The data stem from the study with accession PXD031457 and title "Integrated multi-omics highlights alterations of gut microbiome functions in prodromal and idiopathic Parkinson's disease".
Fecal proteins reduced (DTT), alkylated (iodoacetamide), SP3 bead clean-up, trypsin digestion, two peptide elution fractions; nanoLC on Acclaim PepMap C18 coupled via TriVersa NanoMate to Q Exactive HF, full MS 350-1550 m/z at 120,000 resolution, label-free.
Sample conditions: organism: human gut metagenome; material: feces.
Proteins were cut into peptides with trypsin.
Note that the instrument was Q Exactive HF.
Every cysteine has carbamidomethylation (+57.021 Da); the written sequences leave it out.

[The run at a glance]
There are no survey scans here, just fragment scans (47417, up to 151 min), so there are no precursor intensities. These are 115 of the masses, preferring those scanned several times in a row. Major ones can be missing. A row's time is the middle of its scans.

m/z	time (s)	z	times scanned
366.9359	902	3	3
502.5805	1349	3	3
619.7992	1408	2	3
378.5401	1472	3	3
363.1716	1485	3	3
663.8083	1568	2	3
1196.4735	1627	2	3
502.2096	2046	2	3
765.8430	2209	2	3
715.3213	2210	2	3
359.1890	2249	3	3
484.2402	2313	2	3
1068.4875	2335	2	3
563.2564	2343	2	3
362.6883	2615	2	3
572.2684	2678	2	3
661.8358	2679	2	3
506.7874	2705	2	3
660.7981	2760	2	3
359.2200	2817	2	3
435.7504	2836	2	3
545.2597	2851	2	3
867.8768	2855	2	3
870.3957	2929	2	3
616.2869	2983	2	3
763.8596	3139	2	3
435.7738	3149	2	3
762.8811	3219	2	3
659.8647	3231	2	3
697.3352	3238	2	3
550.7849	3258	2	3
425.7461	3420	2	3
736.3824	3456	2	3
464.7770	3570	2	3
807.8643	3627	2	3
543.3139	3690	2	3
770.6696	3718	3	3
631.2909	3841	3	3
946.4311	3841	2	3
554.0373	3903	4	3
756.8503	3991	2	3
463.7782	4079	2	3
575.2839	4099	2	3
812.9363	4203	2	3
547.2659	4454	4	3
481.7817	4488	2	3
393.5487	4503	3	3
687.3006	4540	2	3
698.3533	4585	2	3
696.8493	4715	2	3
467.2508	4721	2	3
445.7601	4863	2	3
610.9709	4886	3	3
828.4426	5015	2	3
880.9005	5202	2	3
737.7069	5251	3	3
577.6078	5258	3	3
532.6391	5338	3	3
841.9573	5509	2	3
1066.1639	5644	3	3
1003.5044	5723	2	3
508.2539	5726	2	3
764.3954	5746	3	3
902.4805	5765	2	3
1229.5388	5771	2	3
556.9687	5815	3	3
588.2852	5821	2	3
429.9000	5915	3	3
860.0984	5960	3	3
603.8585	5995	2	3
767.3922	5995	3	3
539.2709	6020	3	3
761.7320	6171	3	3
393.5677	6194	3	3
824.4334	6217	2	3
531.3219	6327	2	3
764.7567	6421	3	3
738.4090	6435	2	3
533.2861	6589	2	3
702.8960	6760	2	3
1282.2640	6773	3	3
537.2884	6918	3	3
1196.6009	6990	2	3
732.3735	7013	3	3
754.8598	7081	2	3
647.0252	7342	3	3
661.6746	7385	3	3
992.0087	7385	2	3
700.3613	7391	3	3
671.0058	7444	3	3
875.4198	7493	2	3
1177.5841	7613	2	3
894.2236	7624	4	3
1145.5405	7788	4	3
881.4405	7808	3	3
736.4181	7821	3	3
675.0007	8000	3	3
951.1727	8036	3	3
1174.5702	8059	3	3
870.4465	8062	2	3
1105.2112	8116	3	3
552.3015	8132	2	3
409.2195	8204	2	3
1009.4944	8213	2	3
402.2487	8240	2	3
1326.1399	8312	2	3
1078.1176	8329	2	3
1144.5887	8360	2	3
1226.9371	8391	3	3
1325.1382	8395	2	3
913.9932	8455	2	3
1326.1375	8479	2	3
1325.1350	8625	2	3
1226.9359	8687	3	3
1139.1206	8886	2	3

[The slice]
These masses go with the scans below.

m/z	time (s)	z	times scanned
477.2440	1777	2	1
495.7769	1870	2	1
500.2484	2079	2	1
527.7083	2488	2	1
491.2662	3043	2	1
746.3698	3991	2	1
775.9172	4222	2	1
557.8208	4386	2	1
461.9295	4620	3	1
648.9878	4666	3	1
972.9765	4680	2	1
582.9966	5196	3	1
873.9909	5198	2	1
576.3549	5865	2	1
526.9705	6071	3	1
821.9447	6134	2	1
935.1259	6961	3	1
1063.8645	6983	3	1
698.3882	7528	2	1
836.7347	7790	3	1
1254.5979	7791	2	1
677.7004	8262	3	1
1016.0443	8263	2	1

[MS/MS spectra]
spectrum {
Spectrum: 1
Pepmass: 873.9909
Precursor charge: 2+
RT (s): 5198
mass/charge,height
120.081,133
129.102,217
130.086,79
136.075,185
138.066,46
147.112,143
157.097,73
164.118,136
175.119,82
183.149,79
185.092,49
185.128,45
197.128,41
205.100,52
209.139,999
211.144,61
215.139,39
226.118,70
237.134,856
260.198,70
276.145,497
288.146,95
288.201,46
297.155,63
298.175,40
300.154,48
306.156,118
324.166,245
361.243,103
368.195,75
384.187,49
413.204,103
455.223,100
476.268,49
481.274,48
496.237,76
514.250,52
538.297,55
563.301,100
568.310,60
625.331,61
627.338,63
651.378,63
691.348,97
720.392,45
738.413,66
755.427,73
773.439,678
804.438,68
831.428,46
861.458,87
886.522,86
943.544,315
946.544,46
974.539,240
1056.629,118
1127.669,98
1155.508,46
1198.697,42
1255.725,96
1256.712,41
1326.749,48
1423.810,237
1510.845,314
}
Peak assignments: 147.11 y1, 260.20 y2, 361.24 y3, 476.27 y4, 563.30 y5, 773.44 y7, 886.52 y8, 943.54 y9, 1056.63 y10, 1127.67 y11, 1198.70 y12, 1255.73 y13, 1326.75 y14, 1423.81 y15, 1510.85 y16, 237.13 b2, 324.17 b3, 691.35 b8, 804.44 b9, 861.46 b10, 974.54 b11, 129.10 y1-H2O, 130.09 y1-NH3, 755.43 y7-H2O, 306.16 b3-H2O, 209.14 a2, 946.54 a11, 157.10 int. SP-CO, 183.15 int. LP-CO, 185.09 int. SP, 185.13 int. AI, 197.13 int. TL-H2O, 211.14 int. LP, 215.14 int. TL, 226.12 int. PAG, 297.16 int. PAGA, 298.18 int. PLS, 368.20 int. PAGAA, 413.20 int. PLSD, 481.27 int. PAGAAI, 514.25 int. PLSDT, 627.34 int. PLSDTL
Interpretation: HVSPAGAAIGLPLSDTLK
Chance of being right: 0.99

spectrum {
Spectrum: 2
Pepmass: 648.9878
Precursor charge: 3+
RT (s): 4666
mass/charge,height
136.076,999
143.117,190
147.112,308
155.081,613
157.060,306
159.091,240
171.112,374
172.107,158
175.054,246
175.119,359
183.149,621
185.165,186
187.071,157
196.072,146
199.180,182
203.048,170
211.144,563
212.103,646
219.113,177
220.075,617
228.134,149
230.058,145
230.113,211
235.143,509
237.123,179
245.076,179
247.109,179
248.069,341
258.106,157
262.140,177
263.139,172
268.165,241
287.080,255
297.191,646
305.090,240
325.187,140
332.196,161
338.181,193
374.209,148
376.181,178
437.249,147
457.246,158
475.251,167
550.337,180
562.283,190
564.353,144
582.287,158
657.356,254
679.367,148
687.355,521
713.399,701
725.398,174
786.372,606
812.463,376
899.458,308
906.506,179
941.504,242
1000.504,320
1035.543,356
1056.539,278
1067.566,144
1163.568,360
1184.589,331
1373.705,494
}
Peak assignments: 147.11 y1, 262.14 y2, 376.18 y3, 475.25 y4, 562.28 y5, 786.37 y7, 899.46 y8, 1000.50 y9, 1163.57 y10, 582.29 y10^2, 1373.71 y12, 687.36 y12^2, 248.07 b2, 305.09 b3, 230.06 b2-H2O, 287.08 b3-H2O, 220.08 a2, 212.10 int. GPG, 268.17 int. PGL, 325.19 int. GPGL, 338.18 int. LHS, 374.21 int. PLY, 725.40 int. PLYTLH, 136.08 imm(Y)
Interpretation: CSGPGLPLYTLHSSVNDK
Chance of being right: 0.99

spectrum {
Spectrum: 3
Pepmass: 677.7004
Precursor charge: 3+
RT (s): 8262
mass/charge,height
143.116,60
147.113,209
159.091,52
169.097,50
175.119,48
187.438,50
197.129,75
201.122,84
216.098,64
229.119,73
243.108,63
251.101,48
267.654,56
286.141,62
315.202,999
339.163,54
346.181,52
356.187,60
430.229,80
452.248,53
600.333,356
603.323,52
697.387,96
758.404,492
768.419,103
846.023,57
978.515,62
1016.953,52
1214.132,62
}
Peak assignments: 147.11 y1, 315.20 y3, 430.23 y4, 600.33 y6, 758.40 y8, 243.11 b2, 356.19 b3, 697.39 b6, 768.42 b7, 201.12 y2-NH3, 339.16 b3-NH3, 452.25 b4-NH3, 978.52 b9-H2O, 169.10 int. PA, 216.10 int. SAG, 229.12 int. EV, 286.14 int. GLD
Interpretation: QNIIEVALDYLSAGLDPAK via the M+1 peak
Chance of being right: 0.99

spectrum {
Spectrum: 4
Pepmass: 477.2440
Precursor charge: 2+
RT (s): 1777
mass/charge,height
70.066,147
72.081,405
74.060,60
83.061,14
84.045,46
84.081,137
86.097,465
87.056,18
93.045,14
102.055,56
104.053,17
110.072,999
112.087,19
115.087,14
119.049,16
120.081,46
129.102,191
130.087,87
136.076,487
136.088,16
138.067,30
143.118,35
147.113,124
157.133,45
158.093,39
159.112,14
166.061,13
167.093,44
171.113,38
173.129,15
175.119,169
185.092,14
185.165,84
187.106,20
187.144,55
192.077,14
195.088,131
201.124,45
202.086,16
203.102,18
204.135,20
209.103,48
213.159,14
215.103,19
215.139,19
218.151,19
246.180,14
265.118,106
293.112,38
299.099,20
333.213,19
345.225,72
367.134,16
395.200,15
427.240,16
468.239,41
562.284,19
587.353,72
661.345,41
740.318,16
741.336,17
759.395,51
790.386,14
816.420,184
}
Peak assignments: 175.12 y1, 345.23 y3, 587.35 y5, 759.40 y7, 816.42 y8, 195.09 b2, 367.13 b4, 158.09 y1-NH3, 167.09 a2, 468.24 p-H2O^2, 143.12 int. GI-CO, 171.11 int. GI, 84.05 imm(E-H2O), 86.10 imm(L/I), 102.06 imm(E), 110.07 imm(H), 112.09 imm(R-NH3)
Interpretation: HGGDLEGIR
Chance of being right: 0.98

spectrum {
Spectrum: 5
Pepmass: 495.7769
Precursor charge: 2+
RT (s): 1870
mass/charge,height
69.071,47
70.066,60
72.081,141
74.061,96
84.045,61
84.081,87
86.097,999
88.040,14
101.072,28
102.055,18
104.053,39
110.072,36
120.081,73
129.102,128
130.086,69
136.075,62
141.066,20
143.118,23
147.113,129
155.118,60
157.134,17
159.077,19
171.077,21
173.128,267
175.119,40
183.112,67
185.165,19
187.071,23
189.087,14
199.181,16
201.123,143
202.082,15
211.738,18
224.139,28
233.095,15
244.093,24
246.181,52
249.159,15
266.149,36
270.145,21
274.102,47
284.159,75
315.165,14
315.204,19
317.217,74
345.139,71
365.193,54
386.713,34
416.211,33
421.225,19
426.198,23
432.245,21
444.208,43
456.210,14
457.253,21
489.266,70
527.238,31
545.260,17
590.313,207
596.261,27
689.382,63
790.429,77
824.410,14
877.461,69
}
Peak assignments: 147.11 y1, 246.18 y2, 317.22 y3, 432.25 y4, 489.27 y5, 590.31 y6, 689.38 y7, 790.43 y8, 877.46 y9, 201.12 b2, 129.10 y1-H2O, 130.09 y1-NH3, 386.71 y8-H2O^2, 183.11 b2-H2O, 284.16 b3-H2O, 173.13 a2, 141.07 int. TG-H2O, 159.08 int. TG, 171.08 int. ST-H2O, 187.07 int. DA, 189.09 int. ST, 244.09 int. GDA, 274.10 int. TGD, 345.14 int. TGDA, 72.08 imm(V), 74.06 imm(T), 84.08 imm(K-NH3), 86.10 imm(L/I), 88.04 imm(D)
Interpretation: ISTVTGDAVK
Chance of being right: 0.99

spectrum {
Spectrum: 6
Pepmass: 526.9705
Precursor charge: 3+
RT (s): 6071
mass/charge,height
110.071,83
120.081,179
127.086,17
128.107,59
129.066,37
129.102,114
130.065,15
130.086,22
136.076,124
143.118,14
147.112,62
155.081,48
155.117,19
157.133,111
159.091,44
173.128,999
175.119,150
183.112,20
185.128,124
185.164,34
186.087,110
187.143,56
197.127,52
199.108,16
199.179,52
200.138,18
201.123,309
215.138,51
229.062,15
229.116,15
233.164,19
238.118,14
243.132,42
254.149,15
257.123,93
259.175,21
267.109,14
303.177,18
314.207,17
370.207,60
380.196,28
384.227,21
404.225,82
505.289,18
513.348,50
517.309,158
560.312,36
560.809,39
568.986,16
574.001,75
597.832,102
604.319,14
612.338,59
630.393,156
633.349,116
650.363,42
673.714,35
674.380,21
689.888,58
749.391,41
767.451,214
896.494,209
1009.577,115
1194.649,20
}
Peak assignments: 175.12 y1, 303.18 y2, 404.23 y3, 517.31 y4, 630.39 y5, 767.45 y6, 384.23 y6^2, 896.49 y7, 1009.58 y8, 505.29 y8^2, 1194.65 y10, 597.83 y10^2, 633.35 y11^2, 689.89 y12^2, 201.12 b2, 314.21 b3, 560.31 y9-H2O^2, 560.81 y9-NH3^2, 183.11 b2-H2O, 173.13 a2, 129.07 int. AG, 157.13 int. LA-CO, 185.13 int. LA, 186.09 int. GQ, 187.14 int. LT-CO, 197.13 int. LT-H2O, 215.14 int. LT, 243.13 int. IE, 257.12 int. AGQ, 267.11 int. EH, 370.21 int. LAGQ, 110.07 imm(H)
Interpretation: TVLAGQIEHILTQR
Chance of being right: 0.99

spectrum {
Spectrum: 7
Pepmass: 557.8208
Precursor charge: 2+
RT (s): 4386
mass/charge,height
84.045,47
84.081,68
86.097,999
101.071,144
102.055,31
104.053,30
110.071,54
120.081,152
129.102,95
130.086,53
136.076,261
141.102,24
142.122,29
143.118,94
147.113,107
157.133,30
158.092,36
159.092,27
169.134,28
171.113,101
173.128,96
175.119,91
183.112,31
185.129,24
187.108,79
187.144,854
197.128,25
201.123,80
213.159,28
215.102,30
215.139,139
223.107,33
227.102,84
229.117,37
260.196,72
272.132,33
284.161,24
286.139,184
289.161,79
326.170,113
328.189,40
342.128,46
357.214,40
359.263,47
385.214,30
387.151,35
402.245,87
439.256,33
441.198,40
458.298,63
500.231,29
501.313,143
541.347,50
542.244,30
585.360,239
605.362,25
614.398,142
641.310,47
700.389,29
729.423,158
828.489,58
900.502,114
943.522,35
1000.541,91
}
Peak assignments: 147.11 y1, 260.20 y2, 359.26 y3, 585.36 y5, 700.39 y6, 900.50 y8, 215.14 b2, 129.10 y1-H2O, 130.09 y1-NH3, 197.13 b2-H2O, 284.16 b3-H2O, 187.14 a2, 173.13 int. IS-CO, 183.11 int. IS-H2O, 201.12 int. IS, 213.16 int. VI, 227.10 int. PE, 229.12 int. ID, 326.17 int. IDP, 342.13 int. DPE, 439.26 int. PEVI, 441.20 int. DPEV, 84.05 imm(E-H2O), 84.08 imm(K-NH3), 86.10 imm(L/I), 102.06 imm(E)
Interpretation: TISIDPEVIK
Chance of being right: 0.95
Another precursor seems to contribute: IGDVDIVIGGR (2+, m/z 557.32): 171.11 b2, 175.12 y1, 286.14 b3, 289.16 y3, 402.25 y4, 500.23 b5, 501.31 y5, 614.40 y6, 729.42 y7, 828.49 y8, 943.52 y9, 1000.54 y10

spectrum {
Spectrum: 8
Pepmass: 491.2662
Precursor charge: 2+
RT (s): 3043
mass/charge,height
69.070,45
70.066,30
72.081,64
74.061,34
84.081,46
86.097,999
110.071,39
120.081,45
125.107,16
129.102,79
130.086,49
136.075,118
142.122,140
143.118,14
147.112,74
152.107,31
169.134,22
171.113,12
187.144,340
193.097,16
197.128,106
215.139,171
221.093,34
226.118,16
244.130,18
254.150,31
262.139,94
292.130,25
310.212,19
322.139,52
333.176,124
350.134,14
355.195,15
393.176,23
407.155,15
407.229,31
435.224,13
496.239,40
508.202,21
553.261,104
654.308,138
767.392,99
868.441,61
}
Peak assignments: 147.11 y1, 262.14 y2, 333.18 y3, 496.24 y4, 553.26 y5, 654.31 y6, 767.39 y7, 868.44 y8, 215.14 b2, 129.10 y1-H2O, 130.09 y1-NH3, 244.13 y2-H2O, 197.13 b2-H2O, 310.21 b3-H2O, 187.14 a2, 193.10 int. GY-CO, 221.09 int. GY, 292.13 int. GYA, 322.14 int. TGY, 350.13 int. YAD, 393.18 int. TGYA, 407.16 int. GYAD, 435.22 int. LTGY, 74.06 imm(T), 84.08 imm(K-NH3), 86.10 imm(L/I), 136.08 imm(Y)
Interpretation: ITLTGYADK
Chance of being right: 0.99

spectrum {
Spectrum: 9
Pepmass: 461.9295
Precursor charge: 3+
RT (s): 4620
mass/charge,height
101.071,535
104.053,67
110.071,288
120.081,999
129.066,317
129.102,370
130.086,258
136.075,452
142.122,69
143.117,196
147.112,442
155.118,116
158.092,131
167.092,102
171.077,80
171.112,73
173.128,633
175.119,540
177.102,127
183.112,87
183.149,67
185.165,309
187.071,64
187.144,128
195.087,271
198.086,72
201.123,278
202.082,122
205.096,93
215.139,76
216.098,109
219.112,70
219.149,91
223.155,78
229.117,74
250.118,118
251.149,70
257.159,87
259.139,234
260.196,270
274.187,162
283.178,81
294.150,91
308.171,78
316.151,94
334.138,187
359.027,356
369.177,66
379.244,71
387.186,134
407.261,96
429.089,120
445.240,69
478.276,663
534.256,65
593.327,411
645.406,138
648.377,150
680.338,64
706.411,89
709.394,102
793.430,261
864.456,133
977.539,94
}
Peak assignments: 175.12 y1, 274.19 y2, 478.28 y4, 648.38 y6, 864.46 y8, 977.54 y9, 158.09 y1-NH3, 257.16 y2-NH3, 185.17 a2, 308.17 int. GHI, 387.19 int. ITDG, 110.07 imm(H), 120.08 imm(F)
Interpretation: LVGHITDGIGFVR
Chance of being right: 0.99

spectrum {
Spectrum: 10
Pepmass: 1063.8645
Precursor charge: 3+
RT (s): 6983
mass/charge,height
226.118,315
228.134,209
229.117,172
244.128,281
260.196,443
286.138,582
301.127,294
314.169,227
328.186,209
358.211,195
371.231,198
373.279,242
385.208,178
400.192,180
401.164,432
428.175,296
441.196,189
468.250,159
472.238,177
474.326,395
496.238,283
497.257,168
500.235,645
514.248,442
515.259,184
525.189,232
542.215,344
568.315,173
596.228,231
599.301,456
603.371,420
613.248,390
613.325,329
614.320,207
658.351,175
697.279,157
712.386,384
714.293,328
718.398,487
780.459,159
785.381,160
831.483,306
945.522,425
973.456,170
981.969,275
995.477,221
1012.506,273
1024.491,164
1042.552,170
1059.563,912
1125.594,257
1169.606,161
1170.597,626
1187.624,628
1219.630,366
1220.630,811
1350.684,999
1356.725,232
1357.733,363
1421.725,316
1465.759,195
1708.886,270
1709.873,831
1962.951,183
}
Peak assignments: 260.20 y2, 373.28 y3, 474.33 y4, 603.37 y5, 718.40 y6, 831.48 y7, 945.52 y8, 1059.56 y9, 1187.62 y10, 1350.68 y11, 1421.73 y12, 1962.95 y17, 981.97 y17^2, 286.14 b3, 514.25 b5, 613.33 b6, 712.39 b7, 1012.51 b9, 1125.59 b10, 1042.55 y9-NH3, 1169.61 y10-H2O, 1170.60 y10-NH3, 973.46 y17-NH3^2, 496.24 b5-H2O, 995.48 b9-NH3, 228.13 int. NI, 229.12 int. DI, 301.13 int. WN, 314.17 int. DVV, 328.19 int. IDV, 401.16 int. GDID, 428.18 int. PSEN, 515.26 int. WNIT, 542.22 int. PSENN
Interpretation: IGDIDVVWNITPSENNAYQNNLDETLLK via the M+1 peak
Chance of being right: 0.99

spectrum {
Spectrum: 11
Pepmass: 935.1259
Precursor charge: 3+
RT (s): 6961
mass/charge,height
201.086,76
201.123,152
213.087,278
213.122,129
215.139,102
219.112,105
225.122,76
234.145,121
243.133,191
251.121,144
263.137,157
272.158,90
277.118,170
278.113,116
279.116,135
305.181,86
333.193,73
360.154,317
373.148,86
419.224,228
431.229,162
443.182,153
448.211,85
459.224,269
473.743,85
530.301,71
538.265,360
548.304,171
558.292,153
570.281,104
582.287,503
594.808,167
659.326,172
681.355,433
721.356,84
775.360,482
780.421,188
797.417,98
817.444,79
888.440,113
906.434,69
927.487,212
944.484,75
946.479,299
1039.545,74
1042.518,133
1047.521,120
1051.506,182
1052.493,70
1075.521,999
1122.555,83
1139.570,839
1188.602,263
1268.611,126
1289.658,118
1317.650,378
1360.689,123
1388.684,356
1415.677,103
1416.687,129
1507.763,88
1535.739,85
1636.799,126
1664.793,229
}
Peak assignments: 234.15 y2, 305.18 y3, 419.22 y4, 582.29 y5, 681.36 y6, 780.42 y7, 927.49 y8, 1042.52 y9, 1139.57 y10, 1268.61 y11, 1415.68 y12, 279.12 b2, 548.30 b4, 817.44 b7, 946.48 b8, 473.74 b8^2, 1075.52 b9, 538.27 b9^2, 1188.60 b10, 594.81 b10^2, 1317.65 b11, 659.33 b11^2, 1388.68 b12, 1535.74 b13, 1664.79 b14, 251.12 a2, 1047.52 a9, 1289.66 a11, 1360.69 a12, 1507.76 a13, 1636.80 a14, 201.09 int. AE, 213.09 int. PD, 215.14 int. EL-CO, 219.11 int. AF, 225.12 int. EL-H2O, 243.13 int. EL, 263.14 int. VY, 277.12 int. FE, 278.11 int. YN, 360.15 int. PDF, 459.22 int. PDFV, 558.29 int. PDFVV, 721.36 int. PDFVVY, 1416.69 y12 iso1
Interpretation: MFIRPTAEELEAFEPDFVVYNASK
Chance of being right: 0.99

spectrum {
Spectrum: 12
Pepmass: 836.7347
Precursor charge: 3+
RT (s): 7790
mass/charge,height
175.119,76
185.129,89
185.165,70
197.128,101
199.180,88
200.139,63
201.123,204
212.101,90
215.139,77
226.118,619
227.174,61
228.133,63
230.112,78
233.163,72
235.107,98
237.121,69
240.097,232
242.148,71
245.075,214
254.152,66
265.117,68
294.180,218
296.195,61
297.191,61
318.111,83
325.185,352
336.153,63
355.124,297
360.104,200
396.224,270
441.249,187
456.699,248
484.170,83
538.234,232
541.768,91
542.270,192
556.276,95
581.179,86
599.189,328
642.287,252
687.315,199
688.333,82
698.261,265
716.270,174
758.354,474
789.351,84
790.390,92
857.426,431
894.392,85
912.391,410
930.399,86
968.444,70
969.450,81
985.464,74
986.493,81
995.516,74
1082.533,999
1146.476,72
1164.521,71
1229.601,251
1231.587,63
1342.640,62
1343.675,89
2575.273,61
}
Peak assignments: 294.18 y2, 441.25 y3, 556.28 y4, 687.32 y5, 758.35 y6, 857.43 y7, 1082.53 y9, 541.77 y9^2, 1229.60 y10, 716.27 b6, 930.40 b8, 968.44 y8-NH3, 240.10 b2-H2O, 355.12 b3-H2O, 484.17 b4-H2O, 599.19 b5-H2O, 698.26 b6-H2O, 912.39 b8-H2O, 230.11 a2, 185.13 int. AL, 197.13 int. LT-H2O, 200.14 int. QV-CO, 215.14 int. LT, 226.12 int. PQ, 228.13 int. QV, 235.11 int. YA, 237.12 int. TY-CO, 245.08 int. DE, 265.12 int. TY, 318.11 int. AMD, 325.19 int. PQV, 336.15 int. TYA, 360.10 int. DED, 396.22 int. PQVA, 642.29 int. PQVAMD, 542.27 y9^2 iso1, 969.45 y8-NH3 iso1
Interpretation: EQDEDVLTYALFPQVAMDFFK via the M+2 peak
Chance of being right: 0.99

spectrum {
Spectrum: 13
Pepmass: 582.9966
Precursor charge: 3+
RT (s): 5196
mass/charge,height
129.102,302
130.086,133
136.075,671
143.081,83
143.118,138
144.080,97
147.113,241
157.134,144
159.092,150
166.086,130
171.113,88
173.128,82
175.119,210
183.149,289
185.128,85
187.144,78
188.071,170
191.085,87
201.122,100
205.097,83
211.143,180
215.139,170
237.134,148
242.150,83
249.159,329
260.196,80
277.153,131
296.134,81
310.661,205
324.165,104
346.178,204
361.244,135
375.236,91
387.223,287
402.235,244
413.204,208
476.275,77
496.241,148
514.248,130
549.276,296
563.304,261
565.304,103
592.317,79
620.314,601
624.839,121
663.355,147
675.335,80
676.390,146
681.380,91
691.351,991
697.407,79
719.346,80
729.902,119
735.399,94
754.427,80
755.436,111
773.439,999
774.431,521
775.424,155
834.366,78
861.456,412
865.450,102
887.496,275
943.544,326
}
The same neutral mass as scan 1, in a different charge state and at about the same time. The peaks in common include that scan's b10, y1, y2, y3, y4, y5, y7 and y9.
Peak assignments: 147.11 y1, 260.20 y2, 361.24 y3, 476.28 y4, 563.30 y5, 676.39 y6, 773.44 y7, 387.22 y7^2, 943.54 y9, 237.13 b2, 324.17 b3, 549.28 b6, 620.31 b7, 310.66 b7^2, 691.35 b8, 346.18 b8^2, 861.46 b10, 129.10 y1-H2O, 130.09 y1-NH3, 592.32 a7, 663.36 a8, 143.08 int. AA, 143.12 int. IG-CO, 157.13 int. AI-CO, 171.11 int. IG, 173.13 int. LS-CO, 183.15 int. LP-CO, 185.13 int. AI, 187.14 int. TL-CO, 201.12 int. LS, 211.14 int. LP, 215.14 int. TL, 242.15 int. AIG, 413.20 int. PLSD, 514.25 int. PLSDT
Interpretation: HVSPAGAAIGLPLSDTLK
Chance of being right: 0.99

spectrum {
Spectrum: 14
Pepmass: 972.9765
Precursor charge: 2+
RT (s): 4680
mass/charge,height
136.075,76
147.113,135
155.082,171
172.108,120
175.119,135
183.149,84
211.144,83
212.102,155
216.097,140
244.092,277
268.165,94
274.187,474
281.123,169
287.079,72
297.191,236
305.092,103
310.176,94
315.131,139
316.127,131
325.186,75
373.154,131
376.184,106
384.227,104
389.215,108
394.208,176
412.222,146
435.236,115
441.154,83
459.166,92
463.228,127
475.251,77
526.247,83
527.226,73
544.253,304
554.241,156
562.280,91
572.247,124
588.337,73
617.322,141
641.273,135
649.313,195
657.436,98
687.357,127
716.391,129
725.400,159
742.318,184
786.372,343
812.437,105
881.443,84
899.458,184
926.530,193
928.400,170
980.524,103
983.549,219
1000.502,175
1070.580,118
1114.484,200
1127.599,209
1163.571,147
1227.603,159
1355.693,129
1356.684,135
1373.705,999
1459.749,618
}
Same neutral mass as scan 2, in a different charge state and at about the same time. Recurring here: scan 2's y4, y5, y7, y8, y9, y10, y12 and y12^2.
Peak assignments: 147.11 y1, 376.18 y3, 475.25 y4, 562.28 y5, 649.31 y6, 786.37 y7, 899.46 y8, 1000.50 y9, 1163.57 y10, 1373.71 y12, 687.36 y12^2, 305.09 b3, 459.17 b5, 572.25 b6, 881.44 y8-H2O, 1355.69 y12-H2O, 1356.68 y12-NH3, 287.08 b3-H2O, 441.15 b5-H2O, 554.24 b6-H2O, 544.25 a6, 212.10 int. GPG, 268.17 int. PGL, 325.19 int. GPGL, 588.34 int. PLYTL, 725.40 int. PLYTLH, 136.08 imm(Y)
Interpretation: CSGPGLPLYTLHSSVNDK
Chance of being right: 0.99
Another precursor seems to contribute: NEASENSVWWTSDEYK (2+, m/z 972.92): 244.09 b2, 310.18 y2, 315.13 b3, 641.27 y5, 928.40 y7, 1114.48 y8

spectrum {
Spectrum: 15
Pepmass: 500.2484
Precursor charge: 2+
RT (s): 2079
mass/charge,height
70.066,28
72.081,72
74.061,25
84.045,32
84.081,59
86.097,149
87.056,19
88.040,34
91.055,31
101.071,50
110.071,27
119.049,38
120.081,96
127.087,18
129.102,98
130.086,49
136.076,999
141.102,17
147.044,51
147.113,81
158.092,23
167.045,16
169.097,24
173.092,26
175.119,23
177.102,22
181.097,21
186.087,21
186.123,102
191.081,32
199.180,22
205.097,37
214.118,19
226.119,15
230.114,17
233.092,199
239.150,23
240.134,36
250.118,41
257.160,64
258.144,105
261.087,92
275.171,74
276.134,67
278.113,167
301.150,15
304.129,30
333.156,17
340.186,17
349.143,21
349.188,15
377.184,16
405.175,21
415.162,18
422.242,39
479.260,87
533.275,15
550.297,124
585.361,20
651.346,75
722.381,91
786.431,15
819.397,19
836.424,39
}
Peak assignments: 147.11 y1, 275.17 y2, 422.24 y3, 479.26 y4, 240.13 y4^2, 550.30 y5, 651.35 y6, 722.38 y7, 836.42 y8, 278.11 b2, 129.10 y1-H2O, 130.09 y1-NH3, 257.16 y2-H2O, 258.14 y2-NH3, 533.28 y5-NH3, 819.40 y8-NH3, 261.09 b2-NH3, 250.12 a2, 158.09 int. NA-CO, 173.09 int. AT, 177.10 int. GF-CO, 186.09 int. NA, 205.10 int. GF, 230.11 int. TAG, 276.13 int. FQ, 301.15 int. ATAG, 333.16 int. GFQ, 377.18 int. TAGF, 74.06 imm(T), 84.05 imm(Q-NH3), 84.08 imm(K-NH3), 87.06 imm(N), 101.07 imm(Q), 120.08 imm(F), 136.08 imm(Y)
Interpretation: YNATAGFQK
Chance of being right: 0.99

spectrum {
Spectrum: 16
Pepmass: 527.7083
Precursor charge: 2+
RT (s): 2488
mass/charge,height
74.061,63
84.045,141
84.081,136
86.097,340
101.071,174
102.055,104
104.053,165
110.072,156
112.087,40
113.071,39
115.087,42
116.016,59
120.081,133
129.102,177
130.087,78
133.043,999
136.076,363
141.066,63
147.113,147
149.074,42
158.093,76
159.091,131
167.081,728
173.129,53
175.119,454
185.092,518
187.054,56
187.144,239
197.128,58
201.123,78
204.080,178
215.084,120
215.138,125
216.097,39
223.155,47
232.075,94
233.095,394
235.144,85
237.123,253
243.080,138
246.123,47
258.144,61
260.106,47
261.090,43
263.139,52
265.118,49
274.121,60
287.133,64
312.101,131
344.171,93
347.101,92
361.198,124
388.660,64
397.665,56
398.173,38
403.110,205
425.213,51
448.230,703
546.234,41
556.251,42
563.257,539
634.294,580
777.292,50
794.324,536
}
Peak assignments: 175.12 y1, 361.20 y2, 448.23 y3, 563.26 y4, 634.29 y5, 794.32 y6, 397.67 y6^2, 261.09 b2, 158.09 y1-NH3, 344.17 y2-NH3, 546.23 y4-NH3, 777.29 y6-NH3, 388.66 y6-H2O^2, 243.08 b2-H2O, 403.11 b3-H2O, 102.06 a1, 233.10 a2, 204.08 int. CA-CO, 232.08 int. CA, 347.10 int. CAD, 84.05 imm(E-H2O), 104.05 imm(M), 112.09 imm(R-NH3), 133.04 imm(C(cam)), 159.09 imm(W)
Interpretation: EMCADSWR
Chance of being right: 0.98

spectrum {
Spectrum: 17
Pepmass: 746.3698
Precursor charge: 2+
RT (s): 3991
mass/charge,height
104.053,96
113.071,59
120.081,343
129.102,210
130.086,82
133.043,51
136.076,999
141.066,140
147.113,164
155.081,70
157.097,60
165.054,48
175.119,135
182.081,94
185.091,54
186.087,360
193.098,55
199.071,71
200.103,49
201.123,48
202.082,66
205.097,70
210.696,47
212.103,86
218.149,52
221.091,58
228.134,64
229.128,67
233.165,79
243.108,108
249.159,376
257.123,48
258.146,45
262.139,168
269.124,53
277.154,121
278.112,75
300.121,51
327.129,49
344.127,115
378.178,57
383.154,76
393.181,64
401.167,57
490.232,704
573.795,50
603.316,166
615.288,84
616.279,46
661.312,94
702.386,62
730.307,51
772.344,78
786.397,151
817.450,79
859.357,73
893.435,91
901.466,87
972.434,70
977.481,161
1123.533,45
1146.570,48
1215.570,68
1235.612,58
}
Peak assignments: 147.11 y1, 262.14 y2, 393.18 y3, 490.23 y4, 603.32 y5, 702.39 y6, 1235.61 y12, 186.09 b3, 257.12 b4, 129.10 y1-H2O, 130.09 y1-NH3, 772.34 b10-H2O, 229.13 a4, 193.10 int. GY-CO, 200.10 int. AQ, 221.09 int. GY, 228.13 int. QV, 243.11 int. AGGG, 278.11 int. GGY, 344.13 int. PMD, 104.05 imm(M), 136.08 imm(Y)
Interpretation: GGAAGGGYAQVLPMDK
Chance of being right: 0.80
Not ruled out: GGAAGGGYAQLVPMDK, 0.20
The fragments do not clearly separate these candidates.

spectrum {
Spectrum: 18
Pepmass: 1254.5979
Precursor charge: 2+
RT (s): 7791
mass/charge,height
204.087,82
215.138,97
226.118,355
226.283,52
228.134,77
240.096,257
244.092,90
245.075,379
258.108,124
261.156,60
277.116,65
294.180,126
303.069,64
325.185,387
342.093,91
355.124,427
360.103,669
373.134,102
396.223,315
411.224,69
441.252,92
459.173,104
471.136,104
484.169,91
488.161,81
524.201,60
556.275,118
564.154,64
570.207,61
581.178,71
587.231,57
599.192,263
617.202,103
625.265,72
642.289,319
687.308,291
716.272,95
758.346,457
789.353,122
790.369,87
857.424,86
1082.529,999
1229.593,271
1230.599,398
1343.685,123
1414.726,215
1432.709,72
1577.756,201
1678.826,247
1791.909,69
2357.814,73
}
Peak assignments: 294.18 y2, 441.25 y3, 556.28 y4, 687.31 y5, 758.35 y6, 857.42 y7, 1082.53 y9, 1229.59 y10, 258.11 b2, 373.13 b3, 617.20 b5, 716.27 b6, 240.10 b2-H2O, 355.12 b3-H2O, 484.17 b4-H2O, 599.19 b5-H2O, 215.14 int. LT, 226.12 int. PQ, 228.13 int. QV, 244.09 int. QD, 245.08 int. DE, 325.19 int. PQV, 342.09 int. DED-H2O, 360.10 int. DED, 396.22 int. PQVA, 459.17 int. DEDV, 488.16 int. QDED, 642.29 int. PQVAMD, 1230.60 y10 iso1
Interpretation: EQDEDVLTYALFPQVAMDFFK via the M+2 peak
Chance of being right: 0.85
Not ruled out: EQDEDVLTYALFPQ(+0.98)VAMDFFK via the M+1 peak, 0.15
Either deamidation, or the instrument picked a heavier isotope.

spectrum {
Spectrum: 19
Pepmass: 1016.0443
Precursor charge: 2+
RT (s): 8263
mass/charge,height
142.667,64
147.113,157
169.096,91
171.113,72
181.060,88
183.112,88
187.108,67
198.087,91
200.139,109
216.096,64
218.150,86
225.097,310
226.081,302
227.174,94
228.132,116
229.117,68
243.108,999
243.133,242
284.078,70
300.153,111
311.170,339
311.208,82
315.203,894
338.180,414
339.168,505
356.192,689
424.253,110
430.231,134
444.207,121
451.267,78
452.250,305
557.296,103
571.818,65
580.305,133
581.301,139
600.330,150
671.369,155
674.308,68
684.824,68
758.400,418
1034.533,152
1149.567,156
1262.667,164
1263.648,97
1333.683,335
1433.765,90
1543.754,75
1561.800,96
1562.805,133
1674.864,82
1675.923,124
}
Peak assignments: 147.11 y1, 218.15 y2, 315.20 y3, 430.23 y4, 600.33 y6, 671.37 y7, 758.40 y8, 1034.53 y10, 1149.57 y11, 1262.67 y12, 1333.68 y13, 1561.80 y15, 1674.86 y16, 243.11 b2, 356.19 b3, 200.14 y2-H2O, 225.10 b2-H2O, 226.08 b2-NH3, 338.18 b3-H2O, 339.17 b3-NH3, 451.27 b4-H2O, 452.25 b4-NH3, 580.31 b5-H2O, 581.30 b5-NH3, 169.10 int. PA, 171.11 int. VA, 198.09 int. SAG-H2O, 216.10 int. SAG, 227.17 int. II, 228.13 int. NI, 229.12 int. EV, 243.13 int. IE, 300.15 int. EVA, 1562.81 y15 iso1
Interpretation: QNIIEVALDYLSAGLDPAK via the M+1 peak
Chance of being right: 0.99

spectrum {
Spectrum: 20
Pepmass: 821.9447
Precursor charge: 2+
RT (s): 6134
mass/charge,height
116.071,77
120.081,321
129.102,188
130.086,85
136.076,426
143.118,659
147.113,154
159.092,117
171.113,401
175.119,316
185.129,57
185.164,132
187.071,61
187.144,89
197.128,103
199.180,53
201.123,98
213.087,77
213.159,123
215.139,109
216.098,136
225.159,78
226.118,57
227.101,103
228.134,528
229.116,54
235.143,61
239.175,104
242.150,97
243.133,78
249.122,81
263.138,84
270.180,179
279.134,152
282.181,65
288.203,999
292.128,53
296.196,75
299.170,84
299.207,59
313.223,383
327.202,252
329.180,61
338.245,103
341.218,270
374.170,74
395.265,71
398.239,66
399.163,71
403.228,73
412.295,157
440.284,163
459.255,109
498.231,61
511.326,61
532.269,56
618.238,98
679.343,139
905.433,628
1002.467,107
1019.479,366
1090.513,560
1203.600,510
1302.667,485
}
Peak assignments: 175.12 y1, 288.20 y2, 403.23 y3, 532.27 y4, 679.34 y5, 905.43 y7, 1019.48 y8, 1090.51 y9, 1203.60 y10, 1302.67 y11, 171.11 b2, 228.13 b3, 341.22 b4, 440.28 b5, 143.12 a2, 313.22 a4, 185.13 int. IA, 185.16 int. IV-CO, 201.12 int. DI-CO, 213.16 int. IV, 227.10 int. PE, 229.12 int. DI, 270.18 int. GIV, 299.17 int. IAN, 374.17 int. PEF, 398.24 int. VIAN, 618.24 int. PEFED, 120.08 imm(F)
Interpretation: GIGIVIANPEFEDIR
Chance of being right: 0.99

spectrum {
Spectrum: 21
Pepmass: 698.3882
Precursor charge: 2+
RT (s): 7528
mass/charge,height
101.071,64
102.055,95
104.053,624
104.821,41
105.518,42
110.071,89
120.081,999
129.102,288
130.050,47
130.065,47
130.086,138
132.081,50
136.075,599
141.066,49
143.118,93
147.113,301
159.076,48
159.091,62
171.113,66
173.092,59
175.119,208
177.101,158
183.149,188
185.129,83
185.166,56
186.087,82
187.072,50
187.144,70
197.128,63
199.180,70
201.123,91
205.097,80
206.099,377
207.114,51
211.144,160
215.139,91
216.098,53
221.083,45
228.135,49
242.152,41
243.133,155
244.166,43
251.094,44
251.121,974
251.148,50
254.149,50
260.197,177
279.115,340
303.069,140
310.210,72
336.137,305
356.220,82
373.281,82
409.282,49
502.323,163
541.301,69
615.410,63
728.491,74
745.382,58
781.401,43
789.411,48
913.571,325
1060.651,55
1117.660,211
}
Peak assignments: 147.11 y1, 260.20 y2, 373.28 y3, 502.32 y4, 615.41 y5, 728.49 y6, 913.57 y8, 1117.66 y10, 279.12 b2, 336.14 b3, 129.10 y1-H2O, 130.09 y1-NH3, 251.12 a2, 177.10 int. FG-CO, 186.09 int. GQ, 205.10 int. FG, 215.14 int. IE-CO, 242.15 int. QL, 243.13 int. IE, 356.22 int. LIE, 101.07 imm(Q), 102.06 imm(E), 104.05 imm(M), 120.08 imm(F)
Interpretation: MFGFGQLIEILK
Chance of being right: 0.99

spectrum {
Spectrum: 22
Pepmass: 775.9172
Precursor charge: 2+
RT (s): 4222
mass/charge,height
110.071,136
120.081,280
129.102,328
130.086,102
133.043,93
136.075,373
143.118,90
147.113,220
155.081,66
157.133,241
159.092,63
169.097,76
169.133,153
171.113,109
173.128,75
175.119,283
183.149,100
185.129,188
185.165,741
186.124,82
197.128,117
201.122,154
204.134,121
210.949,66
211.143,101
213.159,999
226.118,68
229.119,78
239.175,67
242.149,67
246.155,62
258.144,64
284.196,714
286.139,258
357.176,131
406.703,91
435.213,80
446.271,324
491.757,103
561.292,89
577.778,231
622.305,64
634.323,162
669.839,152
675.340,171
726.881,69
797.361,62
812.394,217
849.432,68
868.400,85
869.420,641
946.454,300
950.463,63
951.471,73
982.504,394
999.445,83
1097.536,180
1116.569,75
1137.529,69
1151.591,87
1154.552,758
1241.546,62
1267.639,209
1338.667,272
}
Peak assignments: 175.12 y1, 246.16 y2, 446.27 y4, 561.29 y5, 675.34 y6, 812.39 y7, 406.70 y7^2, 869.42 y8, 435.21 y8^2, 982.50 y9, 491.76 y9^2, 1097.54 y10, 1154.55 y11, 577.78 y11^2, 1267.64 y12, 634.32 y12^2, 1338.67 y13, 669.84 y13^2, 213.16 b2, 284.20 b3, 1137.53 y11-NH3, 185.17 a2, 143.12 int. IG-CO, 157.13 int. LA-CO, 171.11 int. IG, 173.13 int. SI-CO, 185.13 int. LA, 201.12 int. SI, 229.12 int. DI, 242.15 int. AIG, 286.14 int. IGD, 357.18 int. AIGD, 110.07 imm(H)
Interpretation: VLAIGDIGHNDSIAR
Chance of being right: 0.99

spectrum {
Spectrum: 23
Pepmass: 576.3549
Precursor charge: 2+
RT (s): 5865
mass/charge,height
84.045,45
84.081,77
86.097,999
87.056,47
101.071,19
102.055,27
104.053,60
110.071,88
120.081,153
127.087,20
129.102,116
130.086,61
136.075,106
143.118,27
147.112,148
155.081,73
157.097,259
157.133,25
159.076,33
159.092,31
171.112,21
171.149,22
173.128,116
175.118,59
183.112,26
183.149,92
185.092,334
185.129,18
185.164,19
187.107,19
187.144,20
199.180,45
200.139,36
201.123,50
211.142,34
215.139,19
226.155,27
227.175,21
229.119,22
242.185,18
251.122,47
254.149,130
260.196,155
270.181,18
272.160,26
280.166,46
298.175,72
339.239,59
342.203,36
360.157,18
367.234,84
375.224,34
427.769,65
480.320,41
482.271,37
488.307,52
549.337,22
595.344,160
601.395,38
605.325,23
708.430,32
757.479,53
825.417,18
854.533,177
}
Peak assignments: 147.11 y1, 260.20 y2, 375.22 y3, 488.31 y4, 601.40 y5, 757.48 y7, 854.53 y8, 427.77 y8^2, 185.09 b2, 298.18 b3, 129.10 y1-H2O, 130.09 y1-NH3, 242.19 y2-H2O, 280.17 b3-H2O, 157.10 a2, 270.18 a3, 127.09 int. PG-CO, 155.08 int. PG, 183.15 int. PL-CO, 199.18 int. IL-CO, 201.12 int. LD-CO, 211.14 int. PL, 227.18 int. IL, 229.12 int. LD, 254.15 int. PGV, 342.20 int. ILD, 367.23 int. LPGV, 480.32 int. PGVIL, 595.34 int. PGVILD, 84.08 imm(K-NH3), 86.10 imm(L/I)
Interpretation: SPLPGVILDIK
Chance of being right: 0.99

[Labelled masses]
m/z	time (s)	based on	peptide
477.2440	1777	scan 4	HGGDLEGIR
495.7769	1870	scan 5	ISTVTGDAVK
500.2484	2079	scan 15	YNATAGFQK
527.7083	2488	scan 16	EMCADSWR
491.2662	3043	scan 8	ITLTGYADK
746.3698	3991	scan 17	GGAAGGGYAQVLPMDK (uncertain)
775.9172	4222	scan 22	VLAIGDIGHNDSIAR
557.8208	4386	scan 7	TISIDPEVIK
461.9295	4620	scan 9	LVGHITDGIGFVR
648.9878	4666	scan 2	CSGPGLPLYTLHSSVNDK
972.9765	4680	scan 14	CSGPGLPLYTLHSSVNDK
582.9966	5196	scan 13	HVSPAGAAIGLPLSDTLK
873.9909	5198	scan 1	HVSPAGAAIGLPLSDTLK
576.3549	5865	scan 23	SPLPGVILDIK
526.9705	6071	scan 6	TVLAGQIEHILTQR
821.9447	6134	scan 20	GIGIVIANPEFEDIR
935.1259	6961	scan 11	MFIRPTAEELEAFEPDFVVYNASK
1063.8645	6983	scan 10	IGDIDVVWNITPSENNAYQNNLDETLLK via the M+1 peak
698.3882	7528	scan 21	MFGFGQLIEILK
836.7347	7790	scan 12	EQDEDVLTYALFPQVAMDFFK via the M+2 peak
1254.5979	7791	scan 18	EQDEDVLTYALFPQVAMDFFK via the M+2 peak
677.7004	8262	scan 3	QNIIEVALDYLSAGLDPAK via the M+1 peak
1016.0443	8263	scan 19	QNIIEVALDYLSAGLDPAK via the M+1 peak